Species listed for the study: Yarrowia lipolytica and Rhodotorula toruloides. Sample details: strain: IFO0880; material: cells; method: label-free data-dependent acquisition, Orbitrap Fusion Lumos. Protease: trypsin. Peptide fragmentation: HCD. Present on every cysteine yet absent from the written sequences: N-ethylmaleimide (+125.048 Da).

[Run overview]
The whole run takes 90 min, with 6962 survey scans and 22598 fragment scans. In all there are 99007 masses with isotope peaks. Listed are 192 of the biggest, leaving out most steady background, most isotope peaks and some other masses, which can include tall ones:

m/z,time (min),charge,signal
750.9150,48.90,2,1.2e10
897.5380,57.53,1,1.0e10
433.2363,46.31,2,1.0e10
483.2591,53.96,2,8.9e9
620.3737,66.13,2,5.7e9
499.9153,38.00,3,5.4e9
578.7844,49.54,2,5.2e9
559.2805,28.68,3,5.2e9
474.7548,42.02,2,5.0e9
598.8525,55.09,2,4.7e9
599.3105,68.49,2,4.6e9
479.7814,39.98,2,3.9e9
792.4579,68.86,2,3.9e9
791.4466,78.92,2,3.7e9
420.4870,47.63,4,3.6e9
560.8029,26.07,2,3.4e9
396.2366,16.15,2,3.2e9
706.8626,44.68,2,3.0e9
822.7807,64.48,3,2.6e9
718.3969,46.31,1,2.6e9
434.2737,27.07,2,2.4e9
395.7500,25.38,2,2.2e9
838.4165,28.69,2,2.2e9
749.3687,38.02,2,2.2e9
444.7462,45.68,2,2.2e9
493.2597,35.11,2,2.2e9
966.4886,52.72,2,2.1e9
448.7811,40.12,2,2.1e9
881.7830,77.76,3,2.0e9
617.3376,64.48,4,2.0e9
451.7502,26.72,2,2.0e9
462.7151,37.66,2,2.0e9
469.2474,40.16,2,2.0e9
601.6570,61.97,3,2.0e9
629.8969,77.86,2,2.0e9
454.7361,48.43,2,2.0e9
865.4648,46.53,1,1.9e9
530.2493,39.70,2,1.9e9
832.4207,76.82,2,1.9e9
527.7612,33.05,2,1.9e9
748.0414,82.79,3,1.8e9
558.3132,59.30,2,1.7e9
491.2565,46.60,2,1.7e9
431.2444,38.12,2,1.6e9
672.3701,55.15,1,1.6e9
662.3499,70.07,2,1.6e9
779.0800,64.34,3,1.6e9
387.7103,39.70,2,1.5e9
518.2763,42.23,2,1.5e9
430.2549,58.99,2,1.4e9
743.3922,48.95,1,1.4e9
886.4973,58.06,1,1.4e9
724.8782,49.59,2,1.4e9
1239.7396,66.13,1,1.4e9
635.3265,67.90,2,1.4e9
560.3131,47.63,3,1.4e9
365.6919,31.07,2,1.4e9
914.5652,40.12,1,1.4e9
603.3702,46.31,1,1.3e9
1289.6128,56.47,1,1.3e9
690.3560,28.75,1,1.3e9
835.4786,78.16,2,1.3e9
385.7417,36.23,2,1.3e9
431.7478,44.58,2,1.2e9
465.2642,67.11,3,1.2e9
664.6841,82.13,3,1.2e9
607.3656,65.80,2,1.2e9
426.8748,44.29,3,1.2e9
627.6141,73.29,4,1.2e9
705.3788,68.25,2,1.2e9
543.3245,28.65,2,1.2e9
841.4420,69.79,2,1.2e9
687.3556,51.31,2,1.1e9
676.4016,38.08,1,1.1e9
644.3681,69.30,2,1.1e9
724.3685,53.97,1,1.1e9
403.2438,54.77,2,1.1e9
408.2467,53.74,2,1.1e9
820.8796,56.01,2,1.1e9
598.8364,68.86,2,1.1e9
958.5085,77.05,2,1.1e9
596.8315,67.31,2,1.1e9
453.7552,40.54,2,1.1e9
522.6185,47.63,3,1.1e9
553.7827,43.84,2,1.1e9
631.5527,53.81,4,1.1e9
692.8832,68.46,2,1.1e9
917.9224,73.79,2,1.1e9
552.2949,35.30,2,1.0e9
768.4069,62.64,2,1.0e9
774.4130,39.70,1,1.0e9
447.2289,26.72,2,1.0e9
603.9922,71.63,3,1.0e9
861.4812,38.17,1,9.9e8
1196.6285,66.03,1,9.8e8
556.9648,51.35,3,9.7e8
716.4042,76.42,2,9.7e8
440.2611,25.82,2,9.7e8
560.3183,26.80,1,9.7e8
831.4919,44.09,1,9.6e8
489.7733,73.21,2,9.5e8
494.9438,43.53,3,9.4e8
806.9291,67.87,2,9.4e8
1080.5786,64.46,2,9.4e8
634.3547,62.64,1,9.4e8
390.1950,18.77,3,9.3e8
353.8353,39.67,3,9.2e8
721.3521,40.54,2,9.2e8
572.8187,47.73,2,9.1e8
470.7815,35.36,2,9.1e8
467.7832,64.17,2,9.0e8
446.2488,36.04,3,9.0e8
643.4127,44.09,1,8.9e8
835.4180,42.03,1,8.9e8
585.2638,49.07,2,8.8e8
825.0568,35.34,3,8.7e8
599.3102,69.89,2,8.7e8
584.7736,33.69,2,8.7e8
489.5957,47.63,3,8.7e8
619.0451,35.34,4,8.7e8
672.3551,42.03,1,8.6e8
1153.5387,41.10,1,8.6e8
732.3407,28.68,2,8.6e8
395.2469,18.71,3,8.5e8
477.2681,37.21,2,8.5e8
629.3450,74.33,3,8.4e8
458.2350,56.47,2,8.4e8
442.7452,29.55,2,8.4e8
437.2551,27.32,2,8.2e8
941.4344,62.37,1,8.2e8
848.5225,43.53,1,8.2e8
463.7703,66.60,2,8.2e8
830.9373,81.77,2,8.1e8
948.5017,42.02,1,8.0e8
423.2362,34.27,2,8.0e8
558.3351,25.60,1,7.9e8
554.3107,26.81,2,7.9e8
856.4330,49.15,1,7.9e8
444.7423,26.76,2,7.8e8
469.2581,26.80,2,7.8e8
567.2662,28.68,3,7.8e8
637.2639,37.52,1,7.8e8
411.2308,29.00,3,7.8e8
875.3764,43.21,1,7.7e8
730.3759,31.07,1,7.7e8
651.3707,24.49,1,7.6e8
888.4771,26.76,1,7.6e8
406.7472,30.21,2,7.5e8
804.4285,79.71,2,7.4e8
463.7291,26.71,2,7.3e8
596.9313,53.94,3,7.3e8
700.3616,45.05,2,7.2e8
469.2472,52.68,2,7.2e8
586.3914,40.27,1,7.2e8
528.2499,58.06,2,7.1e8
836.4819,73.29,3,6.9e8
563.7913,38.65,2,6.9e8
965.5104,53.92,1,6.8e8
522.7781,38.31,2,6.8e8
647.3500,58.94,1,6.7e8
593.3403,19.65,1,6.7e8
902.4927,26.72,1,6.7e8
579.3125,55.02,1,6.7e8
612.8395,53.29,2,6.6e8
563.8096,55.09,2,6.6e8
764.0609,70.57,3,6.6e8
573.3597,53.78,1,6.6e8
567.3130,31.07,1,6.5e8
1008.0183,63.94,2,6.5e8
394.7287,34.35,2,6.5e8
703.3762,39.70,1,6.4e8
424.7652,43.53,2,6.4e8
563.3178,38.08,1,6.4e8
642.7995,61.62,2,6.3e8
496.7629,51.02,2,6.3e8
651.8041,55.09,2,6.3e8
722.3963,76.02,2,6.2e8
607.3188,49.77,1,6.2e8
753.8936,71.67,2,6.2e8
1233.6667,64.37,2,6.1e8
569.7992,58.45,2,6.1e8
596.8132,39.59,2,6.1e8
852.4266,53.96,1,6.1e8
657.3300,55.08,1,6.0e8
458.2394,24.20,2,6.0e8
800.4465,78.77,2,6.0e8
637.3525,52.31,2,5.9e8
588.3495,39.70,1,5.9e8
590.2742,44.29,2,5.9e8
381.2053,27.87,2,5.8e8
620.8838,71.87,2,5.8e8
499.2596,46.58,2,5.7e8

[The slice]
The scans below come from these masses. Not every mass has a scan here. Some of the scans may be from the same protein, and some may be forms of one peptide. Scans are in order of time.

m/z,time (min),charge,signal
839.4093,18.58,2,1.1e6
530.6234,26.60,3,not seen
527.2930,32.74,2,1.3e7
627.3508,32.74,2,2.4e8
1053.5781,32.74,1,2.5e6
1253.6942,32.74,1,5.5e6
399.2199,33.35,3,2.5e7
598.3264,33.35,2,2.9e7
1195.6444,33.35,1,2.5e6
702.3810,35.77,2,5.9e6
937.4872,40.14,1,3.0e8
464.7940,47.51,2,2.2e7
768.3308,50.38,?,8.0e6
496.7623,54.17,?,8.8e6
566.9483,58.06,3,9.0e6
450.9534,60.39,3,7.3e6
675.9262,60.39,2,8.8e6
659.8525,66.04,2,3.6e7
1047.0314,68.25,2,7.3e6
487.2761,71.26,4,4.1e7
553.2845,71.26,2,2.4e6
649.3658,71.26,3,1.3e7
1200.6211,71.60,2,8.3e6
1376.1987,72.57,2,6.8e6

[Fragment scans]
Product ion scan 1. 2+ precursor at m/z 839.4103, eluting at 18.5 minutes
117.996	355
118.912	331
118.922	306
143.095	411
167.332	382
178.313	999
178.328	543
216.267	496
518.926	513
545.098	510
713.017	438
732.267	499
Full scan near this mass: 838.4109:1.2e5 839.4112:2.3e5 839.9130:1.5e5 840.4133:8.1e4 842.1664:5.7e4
Top candidate: MSCERRSSVSVVGR (0.45); anything else (0.55)
Peak annotations: 732.267 = b5

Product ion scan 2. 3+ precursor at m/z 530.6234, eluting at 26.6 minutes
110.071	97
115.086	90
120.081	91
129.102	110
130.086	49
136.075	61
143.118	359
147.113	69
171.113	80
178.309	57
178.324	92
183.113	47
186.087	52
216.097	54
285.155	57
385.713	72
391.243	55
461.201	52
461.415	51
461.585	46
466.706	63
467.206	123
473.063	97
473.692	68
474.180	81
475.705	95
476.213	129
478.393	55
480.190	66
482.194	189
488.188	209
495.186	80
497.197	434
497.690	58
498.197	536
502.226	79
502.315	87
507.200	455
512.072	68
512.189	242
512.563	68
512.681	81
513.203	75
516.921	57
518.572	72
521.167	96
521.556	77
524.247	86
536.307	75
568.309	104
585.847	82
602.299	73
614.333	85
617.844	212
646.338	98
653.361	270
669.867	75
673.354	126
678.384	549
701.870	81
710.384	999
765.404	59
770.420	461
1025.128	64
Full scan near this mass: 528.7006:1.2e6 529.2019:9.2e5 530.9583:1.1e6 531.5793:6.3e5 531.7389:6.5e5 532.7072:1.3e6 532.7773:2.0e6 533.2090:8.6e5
Top candidate: AVNAVSM(ox)RPTRPFK (0.80); anything else (0.20)
Peak annotations: 120.081 = immonium F, 129.102 = y1-H2O, 130.086 = y1-NH3, 143.118 = a2, 147.113 = y1, 171.113 = b2, 285.155 = b3, 536.307 = y9-CH4SO(2+), 568.309 = y9(2+), 585.847 = y10-CH4SO(2+), 617.844 = y10(2+), 653.361 = y11(2+), 678.384 = y12-CH4SO(2+), 701.870 = y12-NH3(2+), 710.384 = y12(2+)

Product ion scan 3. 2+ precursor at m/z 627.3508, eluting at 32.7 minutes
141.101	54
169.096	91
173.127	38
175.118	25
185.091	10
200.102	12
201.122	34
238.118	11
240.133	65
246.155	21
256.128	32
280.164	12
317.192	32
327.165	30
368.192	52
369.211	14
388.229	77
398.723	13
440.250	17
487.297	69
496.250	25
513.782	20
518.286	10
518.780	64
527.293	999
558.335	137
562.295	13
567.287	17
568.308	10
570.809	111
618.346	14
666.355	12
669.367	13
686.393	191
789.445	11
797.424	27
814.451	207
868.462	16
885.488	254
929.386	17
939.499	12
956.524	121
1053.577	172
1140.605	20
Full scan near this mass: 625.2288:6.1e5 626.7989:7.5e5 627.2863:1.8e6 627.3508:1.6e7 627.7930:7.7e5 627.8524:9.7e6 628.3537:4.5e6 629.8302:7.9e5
Top candidate: ISPAAQQAVAAAR (0.99)
Peak annotations: 141.101 = internal-PA-CO, 169.096 = internal-PA, 173.127 = a2, 175.118 = y1, 185.091 = internal-SP, 200.102 = internal-AQ, 201.122 = b2, 238.118 = internal-SPA-H2O, 240.133 = internal-PAA, 246.155 = y2, 256.128 = internal-SPA, 280.164 = b3-H2O, 317.192 = y3, 327.165 = internal-SPAA, 368.192 = internal-PAAQ, 369.211 = b4, 388.229 = y4, 440.250 = b5, 487.297 = y5, 496.250 = internal-PAAQQ, 518.780 = y11-NH3(2+), 527.293 = y11(2+), 558.335 = y6, 562.295 = y12-NH3(2+), 567.287 = internal-PAAQQA, 568.308 = b6, 570.809 = y12(2+), 618.346 = precursor-H2O(2+), 669.367 = y7-NH3, 686.393 = y7, 797.424 = y8-NH3, 814.451 = y8, 868.462 = y9-NH3, 885.488 = y9, 939.499 = y10-NH3, 956.524 = y10, 1053.577 = y11, 1140.605 = y12

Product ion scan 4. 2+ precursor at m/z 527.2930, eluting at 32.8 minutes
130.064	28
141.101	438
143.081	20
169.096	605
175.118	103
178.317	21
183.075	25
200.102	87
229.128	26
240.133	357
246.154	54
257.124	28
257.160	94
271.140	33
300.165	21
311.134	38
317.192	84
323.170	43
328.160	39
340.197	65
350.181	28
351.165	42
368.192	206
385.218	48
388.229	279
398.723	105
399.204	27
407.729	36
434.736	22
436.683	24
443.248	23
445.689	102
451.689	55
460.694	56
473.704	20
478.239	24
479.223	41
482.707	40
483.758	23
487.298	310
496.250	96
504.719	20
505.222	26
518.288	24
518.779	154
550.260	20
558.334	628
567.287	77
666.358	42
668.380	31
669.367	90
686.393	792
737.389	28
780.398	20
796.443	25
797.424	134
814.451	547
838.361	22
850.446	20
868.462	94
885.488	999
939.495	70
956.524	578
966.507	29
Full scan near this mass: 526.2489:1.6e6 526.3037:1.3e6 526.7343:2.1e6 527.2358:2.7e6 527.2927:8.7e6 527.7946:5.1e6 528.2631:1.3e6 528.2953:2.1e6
Against scan 3, the neutral mass is about 200.12 Da lighter. The two peak together, so the shorter may have broken off the longer in the ion source. Shared peaks include that scan's y3, y4, y5, y6, y7, y8, y9 and y10. Moved by the same mass: scan 3's b4 to 169.096 (b2 here), b5 to 240.133 (b3 here), b6 to 368.192 (b4 here).
Top candidate: PAAQQAVAAAR (0.99)
Peak annotations: 141.101 = a2, 143.081 = internal-AA, 169.096 = b2, 175.118 = y1, 200.102 = internal-AQ, 229.128 = y2-NH3, 240.133 = b3, 246.154 = y2, 257.124 = internal-QQ, 271.140 = internal-AAQ, 300.165 = y3-NH3, 317.192 = y3, 328.160 = internal-AQQ, 340.197 = a4, 350.181 = b4-H2O, 351.165 = b4-NH3, 368.192 = b4, 388.229 = y4, 407.729 = y8(2+), 434.736 = y9-NH3(2+), 443.248 = y9(2+), 478.239 = b5-H2O, 479.223 = b5-NH3, 487.298 = y5, 496.250 = b5, 518.288 = precursor-H2O(2+), 518.779 = precursor-NH3(2+), 550.260 = b6-NH3, 558.334 = y6, 567.287 = b6, 666.358 = b7, 669.367 = y7-NH3, 686.393 = y7, 737.389 = b8, 797.424 = y8-NH3, 814.451 = y8, 868.462 = y9-NH3, 885.488 = y9, 939.495 = y10-NH3, 956.524 = y10

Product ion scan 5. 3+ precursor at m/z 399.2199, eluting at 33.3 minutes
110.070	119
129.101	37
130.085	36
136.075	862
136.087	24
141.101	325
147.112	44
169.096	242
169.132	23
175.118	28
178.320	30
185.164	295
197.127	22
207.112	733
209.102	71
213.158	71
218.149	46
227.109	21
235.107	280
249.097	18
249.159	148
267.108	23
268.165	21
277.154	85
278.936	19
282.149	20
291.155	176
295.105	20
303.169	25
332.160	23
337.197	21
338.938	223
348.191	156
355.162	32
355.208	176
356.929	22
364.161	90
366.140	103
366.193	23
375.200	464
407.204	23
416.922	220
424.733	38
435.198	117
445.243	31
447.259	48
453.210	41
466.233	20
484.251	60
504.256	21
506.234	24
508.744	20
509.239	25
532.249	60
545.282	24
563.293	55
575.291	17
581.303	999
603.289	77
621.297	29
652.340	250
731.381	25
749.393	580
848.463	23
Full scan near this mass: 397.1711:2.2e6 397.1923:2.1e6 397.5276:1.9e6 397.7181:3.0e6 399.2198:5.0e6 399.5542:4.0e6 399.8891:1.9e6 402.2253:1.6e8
Top candidate: AYIVPAPEHAK (0.99)
Peak annotations: 110.070 = immonium H, 129.101 = y1-H2O, 130.085 = y1-NH3, 136.075 = immonium Y, 141.101 = internal-PA-CO, 147.112 = y1, 169.096 = internal-PA, 169.132 = internal-VP-CO, 185.164 = internal-IV-CO, 197.127 = internal-VP, 207.112 = a2, 209.102 = internal-HA, 213.158 = internal-IV, 218.149 = y2, 235.107 = b2, 249.097 = internal-EH-H2O, 249.159 = internal-YI-CO, 267.108 = internal-EH, 268.165 = internal-VPA, 277.154 = internal-YI, 282.149 = y5-H2O(2+), 291.155 = y5(2+), 337.197 = y3-H2O, 348.191 = b3, 355.208 = y3, 364.161 = internal-PEH, 366.193 = y7-H2O(2+), 375.200 = y7(2+), 424.733 = y8(2+), 435.198 = internal-APEH, 447.259 = b4, 484.251 = y4, 532.249 = internal-PAPEH, 563.293 = y5-H2O, 581.303 = y5, 603.289 = internal-PAPEHA, 652.340 = y6, 731.381 = y7-H2O, 749.393 = y7, 848.463 = y8

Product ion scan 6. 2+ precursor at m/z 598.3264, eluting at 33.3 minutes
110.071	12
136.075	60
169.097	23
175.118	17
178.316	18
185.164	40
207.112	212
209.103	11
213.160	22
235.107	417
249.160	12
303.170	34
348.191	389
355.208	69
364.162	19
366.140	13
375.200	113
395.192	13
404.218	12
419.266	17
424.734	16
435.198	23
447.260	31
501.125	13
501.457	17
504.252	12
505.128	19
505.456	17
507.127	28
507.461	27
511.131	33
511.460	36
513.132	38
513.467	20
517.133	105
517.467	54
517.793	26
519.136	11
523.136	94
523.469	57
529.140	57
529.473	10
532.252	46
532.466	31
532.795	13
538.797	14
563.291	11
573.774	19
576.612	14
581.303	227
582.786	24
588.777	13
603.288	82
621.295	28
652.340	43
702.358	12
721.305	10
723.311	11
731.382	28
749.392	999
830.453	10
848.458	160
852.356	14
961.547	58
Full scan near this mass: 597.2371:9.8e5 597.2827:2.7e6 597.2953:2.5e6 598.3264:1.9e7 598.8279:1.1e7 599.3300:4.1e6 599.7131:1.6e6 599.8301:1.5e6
Same neutral mass as scan 5, at another charge and at about the same time. Recurring here: scan 5's b4, y3, y5, y6, y7, y7(2+), y8 and y8(2+).
Top candidate: AYIVPAPEHAK (0.99)
Peak annotations: 110.071 = immonium H, 136.075 = immonium Y, 169.097 = internal-PA, 185.164 = internal-IV-CO, 207.112 = a2, 209.103 = internal-HA, 213.160 = internal-IV, 235.107 = b2, 348.191 = b3, 355.208 = y3, 364.162 = internal-PEH, 375.200 = y7(2+), 395.192 = internal-PAPE, 419.266 = a4, 424.734 = y8(2+), 435.198 = internal-APEH, 447.260 = b4, 532.252 = internal-PAPEH, 563.291 = y5-H2O, 581.303 = y5, 603.288 = internal-PAPEHA, 652.340 = y6, 731.382 = y7-H2O, 749.392 = y7, 830.453 = y8-H2O, 848.458 = y8, 961.547 = y9

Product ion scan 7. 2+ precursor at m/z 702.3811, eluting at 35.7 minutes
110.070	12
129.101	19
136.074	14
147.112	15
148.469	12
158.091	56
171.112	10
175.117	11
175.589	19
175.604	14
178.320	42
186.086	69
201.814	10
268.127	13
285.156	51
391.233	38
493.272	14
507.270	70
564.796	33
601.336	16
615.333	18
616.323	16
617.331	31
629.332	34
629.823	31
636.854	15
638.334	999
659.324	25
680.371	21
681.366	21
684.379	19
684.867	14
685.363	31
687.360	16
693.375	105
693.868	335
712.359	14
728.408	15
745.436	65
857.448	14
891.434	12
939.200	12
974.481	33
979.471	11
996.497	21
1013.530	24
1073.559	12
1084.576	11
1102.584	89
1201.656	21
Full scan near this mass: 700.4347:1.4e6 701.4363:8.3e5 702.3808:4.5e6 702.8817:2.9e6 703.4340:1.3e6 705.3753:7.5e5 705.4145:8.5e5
Top candidate: NAVSMRPTRPFK (0.75); anything else (0.25)
Peak annotations: 129.101 = y1-H2O, 147.112 = y1, 158.091 = a2, 171.112 = internal-AV, 186.086 = b2, 268.127 = b3-NH3, 285.156 = b3, 391.233 = y3, 507.270 = b9(2+), 601.336 = y10-NH3(2+), 629.332 = b11(2+), 636.854 = y11-NH3(2+), 659.324 = b6, 693.375 = precursor-H2O(2+), 693.868 = precursor-NH3(2+), 728.408 = y6-NH3, 745.436 = y6, 996.497 = b9-NH3, 1013.530 = b9, 1102.584 = y9-NH3, 1201.656 = y10-NH3

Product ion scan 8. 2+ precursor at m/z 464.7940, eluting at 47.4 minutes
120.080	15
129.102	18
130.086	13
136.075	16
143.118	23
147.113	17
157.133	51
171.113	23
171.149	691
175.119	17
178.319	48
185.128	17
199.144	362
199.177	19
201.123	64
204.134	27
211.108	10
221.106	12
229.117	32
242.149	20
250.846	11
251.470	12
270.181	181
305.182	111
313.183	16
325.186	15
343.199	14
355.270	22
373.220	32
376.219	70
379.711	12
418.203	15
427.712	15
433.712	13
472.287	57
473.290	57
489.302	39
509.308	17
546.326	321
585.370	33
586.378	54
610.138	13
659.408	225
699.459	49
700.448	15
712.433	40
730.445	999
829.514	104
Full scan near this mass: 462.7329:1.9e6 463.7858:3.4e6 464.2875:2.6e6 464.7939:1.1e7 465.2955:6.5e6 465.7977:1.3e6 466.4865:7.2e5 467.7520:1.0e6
Top candidate: VVAIGLATGK (0.99)
Peak annotations: 129.102 = y1-H2O, 130.086 = y1-NH3, 143.118 = internal-VA-CO, 147.113 = y1, 157.133 = internal-AI-CO, 171.113 = internal-VA, 171.149 = a2, 185.128 = internal-AI, 199.144 = b2, 204.134 = y2, 242.149 = internal-AIG, 270.181 = b3, 305.182 = y3, 343.199 = internal-GLAT, 376.219 = y4, 489.302 = y5, 546.326 = y6, 659.408 = y7, 712.433 = y8-H2O, 730.445 = y8, 829.514 = y9

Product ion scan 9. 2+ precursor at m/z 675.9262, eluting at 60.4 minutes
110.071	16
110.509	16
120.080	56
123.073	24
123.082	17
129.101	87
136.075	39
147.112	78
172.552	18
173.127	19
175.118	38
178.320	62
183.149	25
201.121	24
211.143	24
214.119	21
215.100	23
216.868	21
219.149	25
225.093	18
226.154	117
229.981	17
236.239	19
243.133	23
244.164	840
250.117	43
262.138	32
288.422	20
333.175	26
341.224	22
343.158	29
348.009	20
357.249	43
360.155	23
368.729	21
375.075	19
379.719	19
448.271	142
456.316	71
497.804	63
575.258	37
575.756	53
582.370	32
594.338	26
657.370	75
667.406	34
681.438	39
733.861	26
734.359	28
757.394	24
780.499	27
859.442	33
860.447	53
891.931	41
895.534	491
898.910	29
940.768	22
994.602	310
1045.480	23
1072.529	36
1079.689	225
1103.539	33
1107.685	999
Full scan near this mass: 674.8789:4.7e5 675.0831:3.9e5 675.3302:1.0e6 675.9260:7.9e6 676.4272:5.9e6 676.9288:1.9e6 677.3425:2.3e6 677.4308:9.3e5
Top candidate: LRGGVVVVDVIPK (0.99)
Peak annotations: 129.101 = y1-H2O, 147.112 = y1, 183.149 = internal-IP-CO, 211.143 = internal-IP, 214.119 = internal-GGV, 215.100 = internal-VD, 226.154 = y2-H2O, 244.164 = y2, 341.224 = b7(2+), 357.249 = y3, 448.271 = b9(2+), 456.316 = y4, 497.804 = b10(2+), 582.370 = b6, 667.406 = precursor-NH3(2+), 681.438 = b7, 780.499 = b8, 895.534 = b9, 994.602 = b10, 1079.689 = a11, 1107.685 = b11

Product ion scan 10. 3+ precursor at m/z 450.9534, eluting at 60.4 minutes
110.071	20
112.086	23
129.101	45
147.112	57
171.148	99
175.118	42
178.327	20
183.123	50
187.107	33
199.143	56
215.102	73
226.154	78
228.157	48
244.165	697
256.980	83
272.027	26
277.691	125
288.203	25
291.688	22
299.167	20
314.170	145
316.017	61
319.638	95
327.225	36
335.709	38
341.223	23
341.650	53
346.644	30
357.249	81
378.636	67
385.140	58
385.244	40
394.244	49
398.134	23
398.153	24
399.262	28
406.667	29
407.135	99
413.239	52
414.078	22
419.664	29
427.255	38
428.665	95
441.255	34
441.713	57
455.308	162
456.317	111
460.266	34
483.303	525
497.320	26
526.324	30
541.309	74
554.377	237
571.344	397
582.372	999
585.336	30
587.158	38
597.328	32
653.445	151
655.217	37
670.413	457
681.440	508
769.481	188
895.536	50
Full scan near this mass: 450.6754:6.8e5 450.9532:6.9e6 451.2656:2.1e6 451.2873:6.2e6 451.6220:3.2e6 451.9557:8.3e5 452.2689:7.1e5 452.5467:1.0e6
The same neutral mass as scan 9, in a different charge state and at about the same time. The peaks in common include scan 9's b6, b7, b7(2+), b9, y1, y2, y3 and y4.
Top candidate: LRGGVVVVDVIPK (0.99)
Peak annotations: 112.086 = immonium R-NH3, 129.101 = y1-H2O, 147.112 = y1, 171.148 = internal-VV-CO, 187.107 = internal-VD-CO, 199.143 = internal-VV, 215.102 = internal-VD, 226.154 = y2-H2O, 244.165 = y2, 291.688 = b6(2+), 314.170 = internal-VVD, 335.709 = y6(2+), 341.223 = b7(2+), 357.249 = y3, 385.244 = y7(2+), 413.239 = internal-VVVD, 427.255 = internal-VDVI, 455.308 = a5, 456.317 = y4, 483.303 = b5, 554.377 = a6, 571.344 = y5, 582.372 = b6, 653.445 = a7, 670.413 = y6, 681.440 = b7, 769.481 = y7, 895.536 = b9

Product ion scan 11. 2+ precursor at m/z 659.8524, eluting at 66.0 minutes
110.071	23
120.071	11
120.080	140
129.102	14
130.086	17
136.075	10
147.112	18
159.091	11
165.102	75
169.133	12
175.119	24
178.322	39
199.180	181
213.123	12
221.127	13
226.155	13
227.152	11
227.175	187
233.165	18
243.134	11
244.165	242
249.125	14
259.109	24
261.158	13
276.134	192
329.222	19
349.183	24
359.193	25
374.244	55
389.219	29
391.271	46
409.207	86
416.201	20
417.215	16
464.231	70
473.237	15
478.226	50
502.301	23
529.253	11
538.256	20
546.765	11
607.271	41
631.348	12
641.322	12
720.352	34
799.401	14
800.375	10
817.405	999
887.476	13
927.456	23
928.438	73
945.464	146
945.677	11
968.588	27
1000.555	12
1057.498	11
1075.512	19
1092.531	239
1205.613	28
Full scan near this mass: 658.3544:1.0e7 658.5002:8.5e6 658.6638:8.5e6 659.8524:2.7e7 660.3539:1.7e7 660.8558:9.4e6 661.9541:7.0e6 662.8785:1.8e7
Top candidate: LLFQPLEESSR (0.85); LLFQPIEESSR (0.10)
Peak annotations (top candidate): 120.080 = immonium F, 175.119 = y1, 199.180 = a2, 227.175 = b2, 233.165 = internal-LF-CO, 243.134 = internal-LE, 261.158 = internal-LF, 276.134 = internal-FQ, 349.183 = y3, 374.244 = b3, 389.219 = internal-LFQ, 409.207 = y7(2+), 464.231 = y8-H2O(2+), 473.237 = y8(2+), 478.226 = y4, 502.301 = b4, 538.256 = y9-NH3(2+), 546.765 = y9(2+), 607.271 = y5, 720.352 = y6, 799.401 = y7-H2O, 800.375 = y7-NH3, 817.405 = y7, 927.456 = y8-H2O, 928.438 = y8-NH3, 945.464 = y8, 1075.512 = y9-NH3, 1092.531 = y9, 1205.613 = y10

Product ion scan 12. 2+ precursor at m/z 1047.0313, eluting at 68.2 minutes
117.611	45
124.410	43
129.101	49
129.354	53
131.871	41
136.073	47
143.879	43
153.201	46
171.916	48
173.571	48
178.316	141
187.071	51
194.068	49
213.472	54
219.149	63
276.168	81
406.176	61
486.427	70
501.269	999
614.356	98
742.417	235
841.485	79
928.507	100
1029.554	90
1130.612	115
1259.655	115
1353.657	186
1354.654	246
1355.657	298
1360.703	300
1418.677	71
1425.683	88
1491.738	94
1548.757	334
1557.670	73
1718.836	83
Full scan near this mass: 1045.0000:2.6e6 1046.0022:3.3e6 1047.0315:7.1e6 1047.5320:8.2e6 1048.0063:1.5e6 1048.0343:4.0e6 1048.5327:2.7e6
Top candidate: VFQGLGMTETTSVGAIPAADK (0.99)
Peak annotations: 187.071 = internal-AD, 219.149 = a2, 501.269 = y5, 614.356 = y6, 742.417 = y8, 841.485 = y9, 928.507 = y10, 1029.554 = y11, 1130.612 = y12, 1259.655 = y13, 1360.703 = y14, 1491.738 = y15, 1548.757 = y16, 1718.836 = y18

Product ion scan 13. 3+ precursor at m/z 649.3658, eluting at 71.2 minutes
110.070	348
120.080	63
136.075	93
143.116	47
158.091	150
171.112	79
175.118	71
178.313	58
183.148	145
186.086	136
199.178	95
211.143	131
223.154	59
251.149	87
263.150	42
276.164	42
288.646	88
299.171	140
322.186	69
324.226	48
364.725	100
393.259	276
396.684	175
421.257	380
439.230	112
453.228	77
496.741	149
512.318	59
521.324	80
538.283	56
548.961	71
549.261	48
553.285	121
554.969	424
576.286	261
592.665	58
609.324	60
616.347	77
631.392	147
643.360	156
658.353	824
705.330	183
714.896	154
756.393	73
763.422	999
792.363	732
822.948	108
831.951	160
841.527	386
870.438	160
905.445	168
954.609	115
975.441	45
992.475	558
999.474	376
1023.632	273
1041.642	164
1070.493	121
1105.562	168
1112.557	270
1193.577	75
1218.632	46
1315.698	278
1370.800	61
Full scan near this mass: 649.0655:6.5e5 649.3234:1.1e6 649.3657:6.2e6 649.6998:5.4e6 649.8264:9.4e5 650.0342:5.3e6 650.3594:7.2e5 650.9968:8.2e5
Top candidate: VALHPLPLLSISEHYTR (0.99)
Peak annotations: 110.070 = immonium H, 136.075 = immonium Y, 143.116 = a2, 158.091 = y1-NH3, 171.112 = b2, 175.118 = y1, 183.148 = internal-PL-CO, 211.143 = internal-PL, 223.154 = internal-LH-CO, 251.149 = internal-LH, 276.164 = y2, 288.646 = y4(2+), 322.186 = internal-ALH, 324.226 = internal-LPL, 364.725 = b7(2+), 393.259 = a4, 396.684 = y6(2+), 421.257 = b4, 439.230 = y3, 453.228 = y7(2+), 496.741 = y8(2+), 512.318 = b10-H2O(2+), 521.324 = b10(2+), 553.285 = y9(2+), 554.969 = y14(3+), 576.286 = y4, 592.665 = y15(3+), 631.392 = b6, 643.360 = precursor-H2O(3+), 658.353 = y11(2+), 705.330 = y5, 714.896 = y12(2+), 763.422 = y13(2+), 792.363 = y6, 822.948 = y14-H2O(2+), 831.951 = y14(2+), 841.527 = b8, 905.445 = y7, 954.609 = b9, 975.441 = y8-NH3, 992.475 = y8, 1023.632 = b10-H2O, 1041.642 = b10, 1105.562 = y9, 1218.632 = y10, 1315.698 = y11, 1370.800 = b13

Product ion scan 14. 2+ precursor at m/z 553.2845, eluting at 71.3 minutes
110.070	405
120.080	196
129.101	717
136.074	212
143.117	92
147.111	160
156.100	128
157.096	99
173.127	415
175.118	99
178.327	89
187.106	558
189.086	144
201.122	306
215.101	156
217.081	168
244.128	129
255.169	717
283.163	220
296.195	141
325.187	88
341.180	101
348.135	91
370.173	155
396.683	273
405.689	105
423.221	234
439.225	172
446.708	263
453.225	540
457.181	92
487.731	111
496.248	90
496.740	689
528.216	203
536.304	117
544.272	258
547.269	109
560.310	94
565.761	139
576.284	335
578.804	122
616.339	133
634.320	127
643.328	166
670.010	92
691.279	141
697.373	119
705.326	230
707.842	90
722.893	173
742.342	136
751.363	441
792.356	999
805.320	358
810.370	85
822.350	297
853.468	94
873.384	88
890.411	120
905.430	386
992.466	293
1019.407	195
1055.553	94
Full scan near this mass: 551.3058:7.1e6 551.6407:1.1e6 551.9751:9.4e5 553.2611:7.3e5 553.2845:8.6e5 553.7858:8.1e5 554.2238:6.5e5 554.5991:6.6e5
Relative to scan 13, this peptide measures about 840.52 Da lighter. The two peak together, so the shorter may have broken off the longer in the ion source. Shared peaks include that scan's y4, y5, y6, y6(2+), y7, y7(2+), y8 and y8(2+). Shifted by that mass: that scan's b10 to 201.122 (b2 here).
Top candidate: LSISEHYTR (0.99)
Peak annotations: 110.070 = immonium H, 136.074 = immonium Y, 173.127 = a2, 175.118 = y1, 189.086 = internal-SE-CO, 201.122 = b2, 217.081 = internal-SE, 296.195 = b3-H2O, 396.683 = y6(2+), 439.225 = y3, 453.225 = y7(2+), 487.731 = y8-H2O(2+), 496.740 = y8(2+), 544.272 = precursor-H2O(2+), 576.284 = y4, 705.326 = y5, 792.356 = y6, 905.430 = y7, 992.466 = y8

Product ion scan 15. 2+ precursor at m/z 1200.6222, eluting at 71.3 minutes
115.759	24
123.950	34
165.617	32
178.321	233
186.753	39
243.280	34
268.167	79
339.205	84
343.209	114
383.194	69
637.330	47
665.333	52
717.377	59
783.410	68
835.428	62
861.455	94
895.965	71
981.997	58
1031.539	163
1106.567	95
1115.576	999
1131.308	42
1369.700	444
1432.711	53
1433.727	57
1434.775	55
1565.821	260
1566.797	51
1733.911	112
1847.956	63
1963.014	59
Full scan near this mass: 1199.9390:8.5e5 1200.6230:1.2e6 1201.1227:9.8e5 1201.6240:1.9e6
Top candidate: AVPAVN(deam)GGPAPVPSEAEEVLATPAR (0.90)
Peak annotations: 268.167 = b3, 339.205 = b4, 343.209 = y3, 383.194 = internal-PAVN(deam), 783.410 = y15(2+), 835.428 = b10, 895.965 = y18(2+), 981.997 = y20(2+), 1106.567 = y23-H2O(2+), 1115.576 = y23(2+), 1369.700 = y13, 1565.821 = y15, 1733.911 = y17, 1847.956 = y19

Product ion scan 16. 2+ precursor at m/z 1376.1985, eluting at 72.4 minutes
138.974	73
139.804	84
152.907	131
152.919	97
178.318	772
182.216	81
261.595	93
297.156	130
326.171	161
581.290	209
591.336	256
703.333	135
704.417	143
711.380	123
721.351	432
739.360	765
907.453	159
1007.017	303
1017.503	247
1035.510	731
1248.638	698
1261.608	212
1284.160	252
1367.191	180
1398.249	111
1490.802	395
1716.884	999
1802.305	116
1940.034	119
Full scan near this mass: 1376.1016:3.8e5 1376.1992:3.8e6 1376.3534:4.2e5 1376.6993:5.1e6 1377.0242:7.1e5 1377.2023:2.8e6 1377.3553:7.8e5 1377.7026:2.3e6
Top candidate: SPAPVESAPAQPEPETSATTVITETLK (0.85); anything else (0.15)
Peak annotations: 297.156 = internal-PAQ, 326.171 = internal-PVE, 581.290 = b6, 591.336 = y5, 704.417 = y6, 721.351 = b8-H2O, 739.360 = b8, 907.453 = b10, 1007.017 = y19(2+), 1017.503 = b11-H2O, 1035.510 = b11, 1248.638 = y24(2+), 1261.608 = b13, 1284.160 = y25(2+), 1367.191 = precursor-H2O(2+), 1490.802 = y14, 1716.884 = y16

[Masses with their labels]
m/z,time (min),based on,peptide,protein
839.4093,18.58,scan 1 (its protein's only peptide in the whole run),MSCERRSSVSVVGR (only a guess),"Uncharacterized protein (A0A1D8NJQ9), if the peptide is right (rests on one peptide)"
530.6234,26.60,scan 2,AVNAVSM(ox)RPTRPFK (uncertain),"Small ribosomal subunit protein uS5m (A0A0K3CNY6), if the peptide is right"
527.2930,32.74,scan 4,PAAQQAVAAAR,40S ribosomal protein S26 (A0A0K3CG32)
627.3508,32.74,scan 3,ISPAAQQAVAAAR,40S ribosomal protein S26 (A0A0K3CG32)
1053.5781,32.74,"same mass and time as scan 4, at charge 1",PAAQQAVAAAR,40S ribosomal protein S26 (A0A0K3CG32)
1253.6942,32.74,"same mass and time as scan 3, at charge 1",ISPAAQQAVAAAR,40S ribosomal protein S26 (A0A0K3CG32)
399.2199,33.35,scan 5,AYIVPAPEHAK,BY PROTMAP: gi|472581288|gb|EMS19032.1| phenylacetyl-CoA ligase [Rhodosporidium toruloides NP11] gi|647399913|emb|CDR44894.1| RHTO0S10e02696g1_1 [Rhodosporidium toruloides] (A0A0K3CG56)
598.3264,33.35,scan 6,AYIVPAPEHAK,BY PROTMAP: gi|472581288|gb|EMS19032.1| phenylacetyl-CoA ligase [Rhodosporidium toruloides NP11] gi|647399913|emb|CDR44894.1| RHTO0S10e02696g1_1 [Rhodosporidium toruloides] (A0A0K3CG56)
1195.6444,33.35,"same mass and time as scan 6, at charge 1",AYIVPAPEHAK,BY PROTMAP: gi|472581288|gb|EMS19032.1| phenylacetyl-CoA ligase [Rhodosporidium toruloides NP11] gi|647399913|emb|CDR44894.1| RHTO0S10e02696g1_1 [Rhodosporidium toruloides] (A0A0K3CG56)
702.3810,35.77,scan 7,NAVSMRPTRPFK (uncertain),"Small ribosomal subunit protein uS5m (A0A0K3CNY6), if the peptide is right"
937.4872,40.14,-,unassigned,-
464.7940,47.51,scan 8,VVAIGLATGK,Small ribosomal subunit protein uS5m (A0A0K3CNY6)
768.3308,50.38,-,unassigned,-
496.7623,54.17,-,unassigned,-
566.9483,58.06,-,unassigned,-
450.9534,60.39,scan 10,LRGGVVVVDVIPK,BY PROTMAP: gi|472581288|gb|EMS19032.1| phenylacetyl-CoA ligase [Rhodosporidium toruloides NP11] gi|647399913|emb|CDR44894.1| RHTO0S10e02696g1_1 [Rhodosporidium toruloides] (A0A0K3CG56)
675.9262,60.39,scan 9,LRGGVVVVDVIPK,BY PROTMAP: gi|472581288|gb|EMS19032.1| phenylacetyl-CoA ligase [Rhodosporidium toruloides NP11] gi|647399913|emb|CDR44894.1| RHTO0S10e02696g1_1 [Rhodosporidium toruloides] (A0A0K3CG56)
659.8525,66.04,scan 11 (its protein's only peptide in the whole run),LLFQPLEESSR,Man(5)GlcNAc(2)-PP-dolichol translocation protein RFT1 (A0A0K3CN63) (rests on one peptide)
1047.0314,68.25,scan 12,VFQGLGMTETTSVGAIPAADK,BY PROTMAP: gi|472581288|gb|EMS19032.1| phenylacetyl-CoA ligase [Rhodosporidium toruloides NP11] gi|647399913|emb|CDR44894.1| RHTO0S10e02696g1_1 [Rhodosporidium toruloides] (A0A0K3CG56)
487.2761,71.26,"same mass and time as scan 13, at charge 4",VALHPLPLLSISEHYTR,COP9 signalosome complex subunit 6 (A0A2T0AHL8)
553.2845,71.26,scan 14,LSISEHYTR,COP9 signalosome complex subunit 6 (A0A2T0AHL8)
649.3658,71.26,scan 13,VALHPLPLLSISEHYTR,COP9 signalosome complex subunit 6 (A0A2T0AHL8)
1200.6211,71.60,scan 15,AVPAVN(deam)GGPAPVPSEAEEVLATPAR,Putative phospholipid binding protein (A0A0K3CNE2)
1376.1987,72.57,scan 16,SPAPVESAPAQPEPETSATTVITETLK,Putative phospholipid binding protein (A0A0K3CNE2)

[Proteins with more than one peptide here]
- Scans 3 and 4: 2 peptides of 40S ribosomal protein S26 (FGENESH: predicted gene_6.258, A0A0K3CG32). These scans cover residues 151-163 of its 164 residues.
- Scans 5, 6, 9, 10 and 12: 3 peptides of BY PROTMAP: gi|472581288|gb|EMS19032.1| phenylacetyl-CoA ligase [Rhodosporidium toruloides NP11] gi|647399913|emb|CDR44894.1| RHTO0S10e02696g1_1 [Rhodosporidium toruloides] (FGENESH: predicted gene_6.288, A0A0K3CG56). These scans cover residues 337-357, 484-494 and 516-528 of its 553 residues.
- Scans 13 and 14: 2 peptides of COP9 signalosome complex subunit 6 (AAT19DRAFT_8538, A0A2T0AHL8). These scans cover residues 9-25 of its 337 residues.
- Scans 15 and 16: 2 peptides of Putative phospholipid binding protein (FGENESH: predicted gene_8.412, A0A0K3CNE2). These scans cover residues 265-289 and 386-412 of its 1354 residues.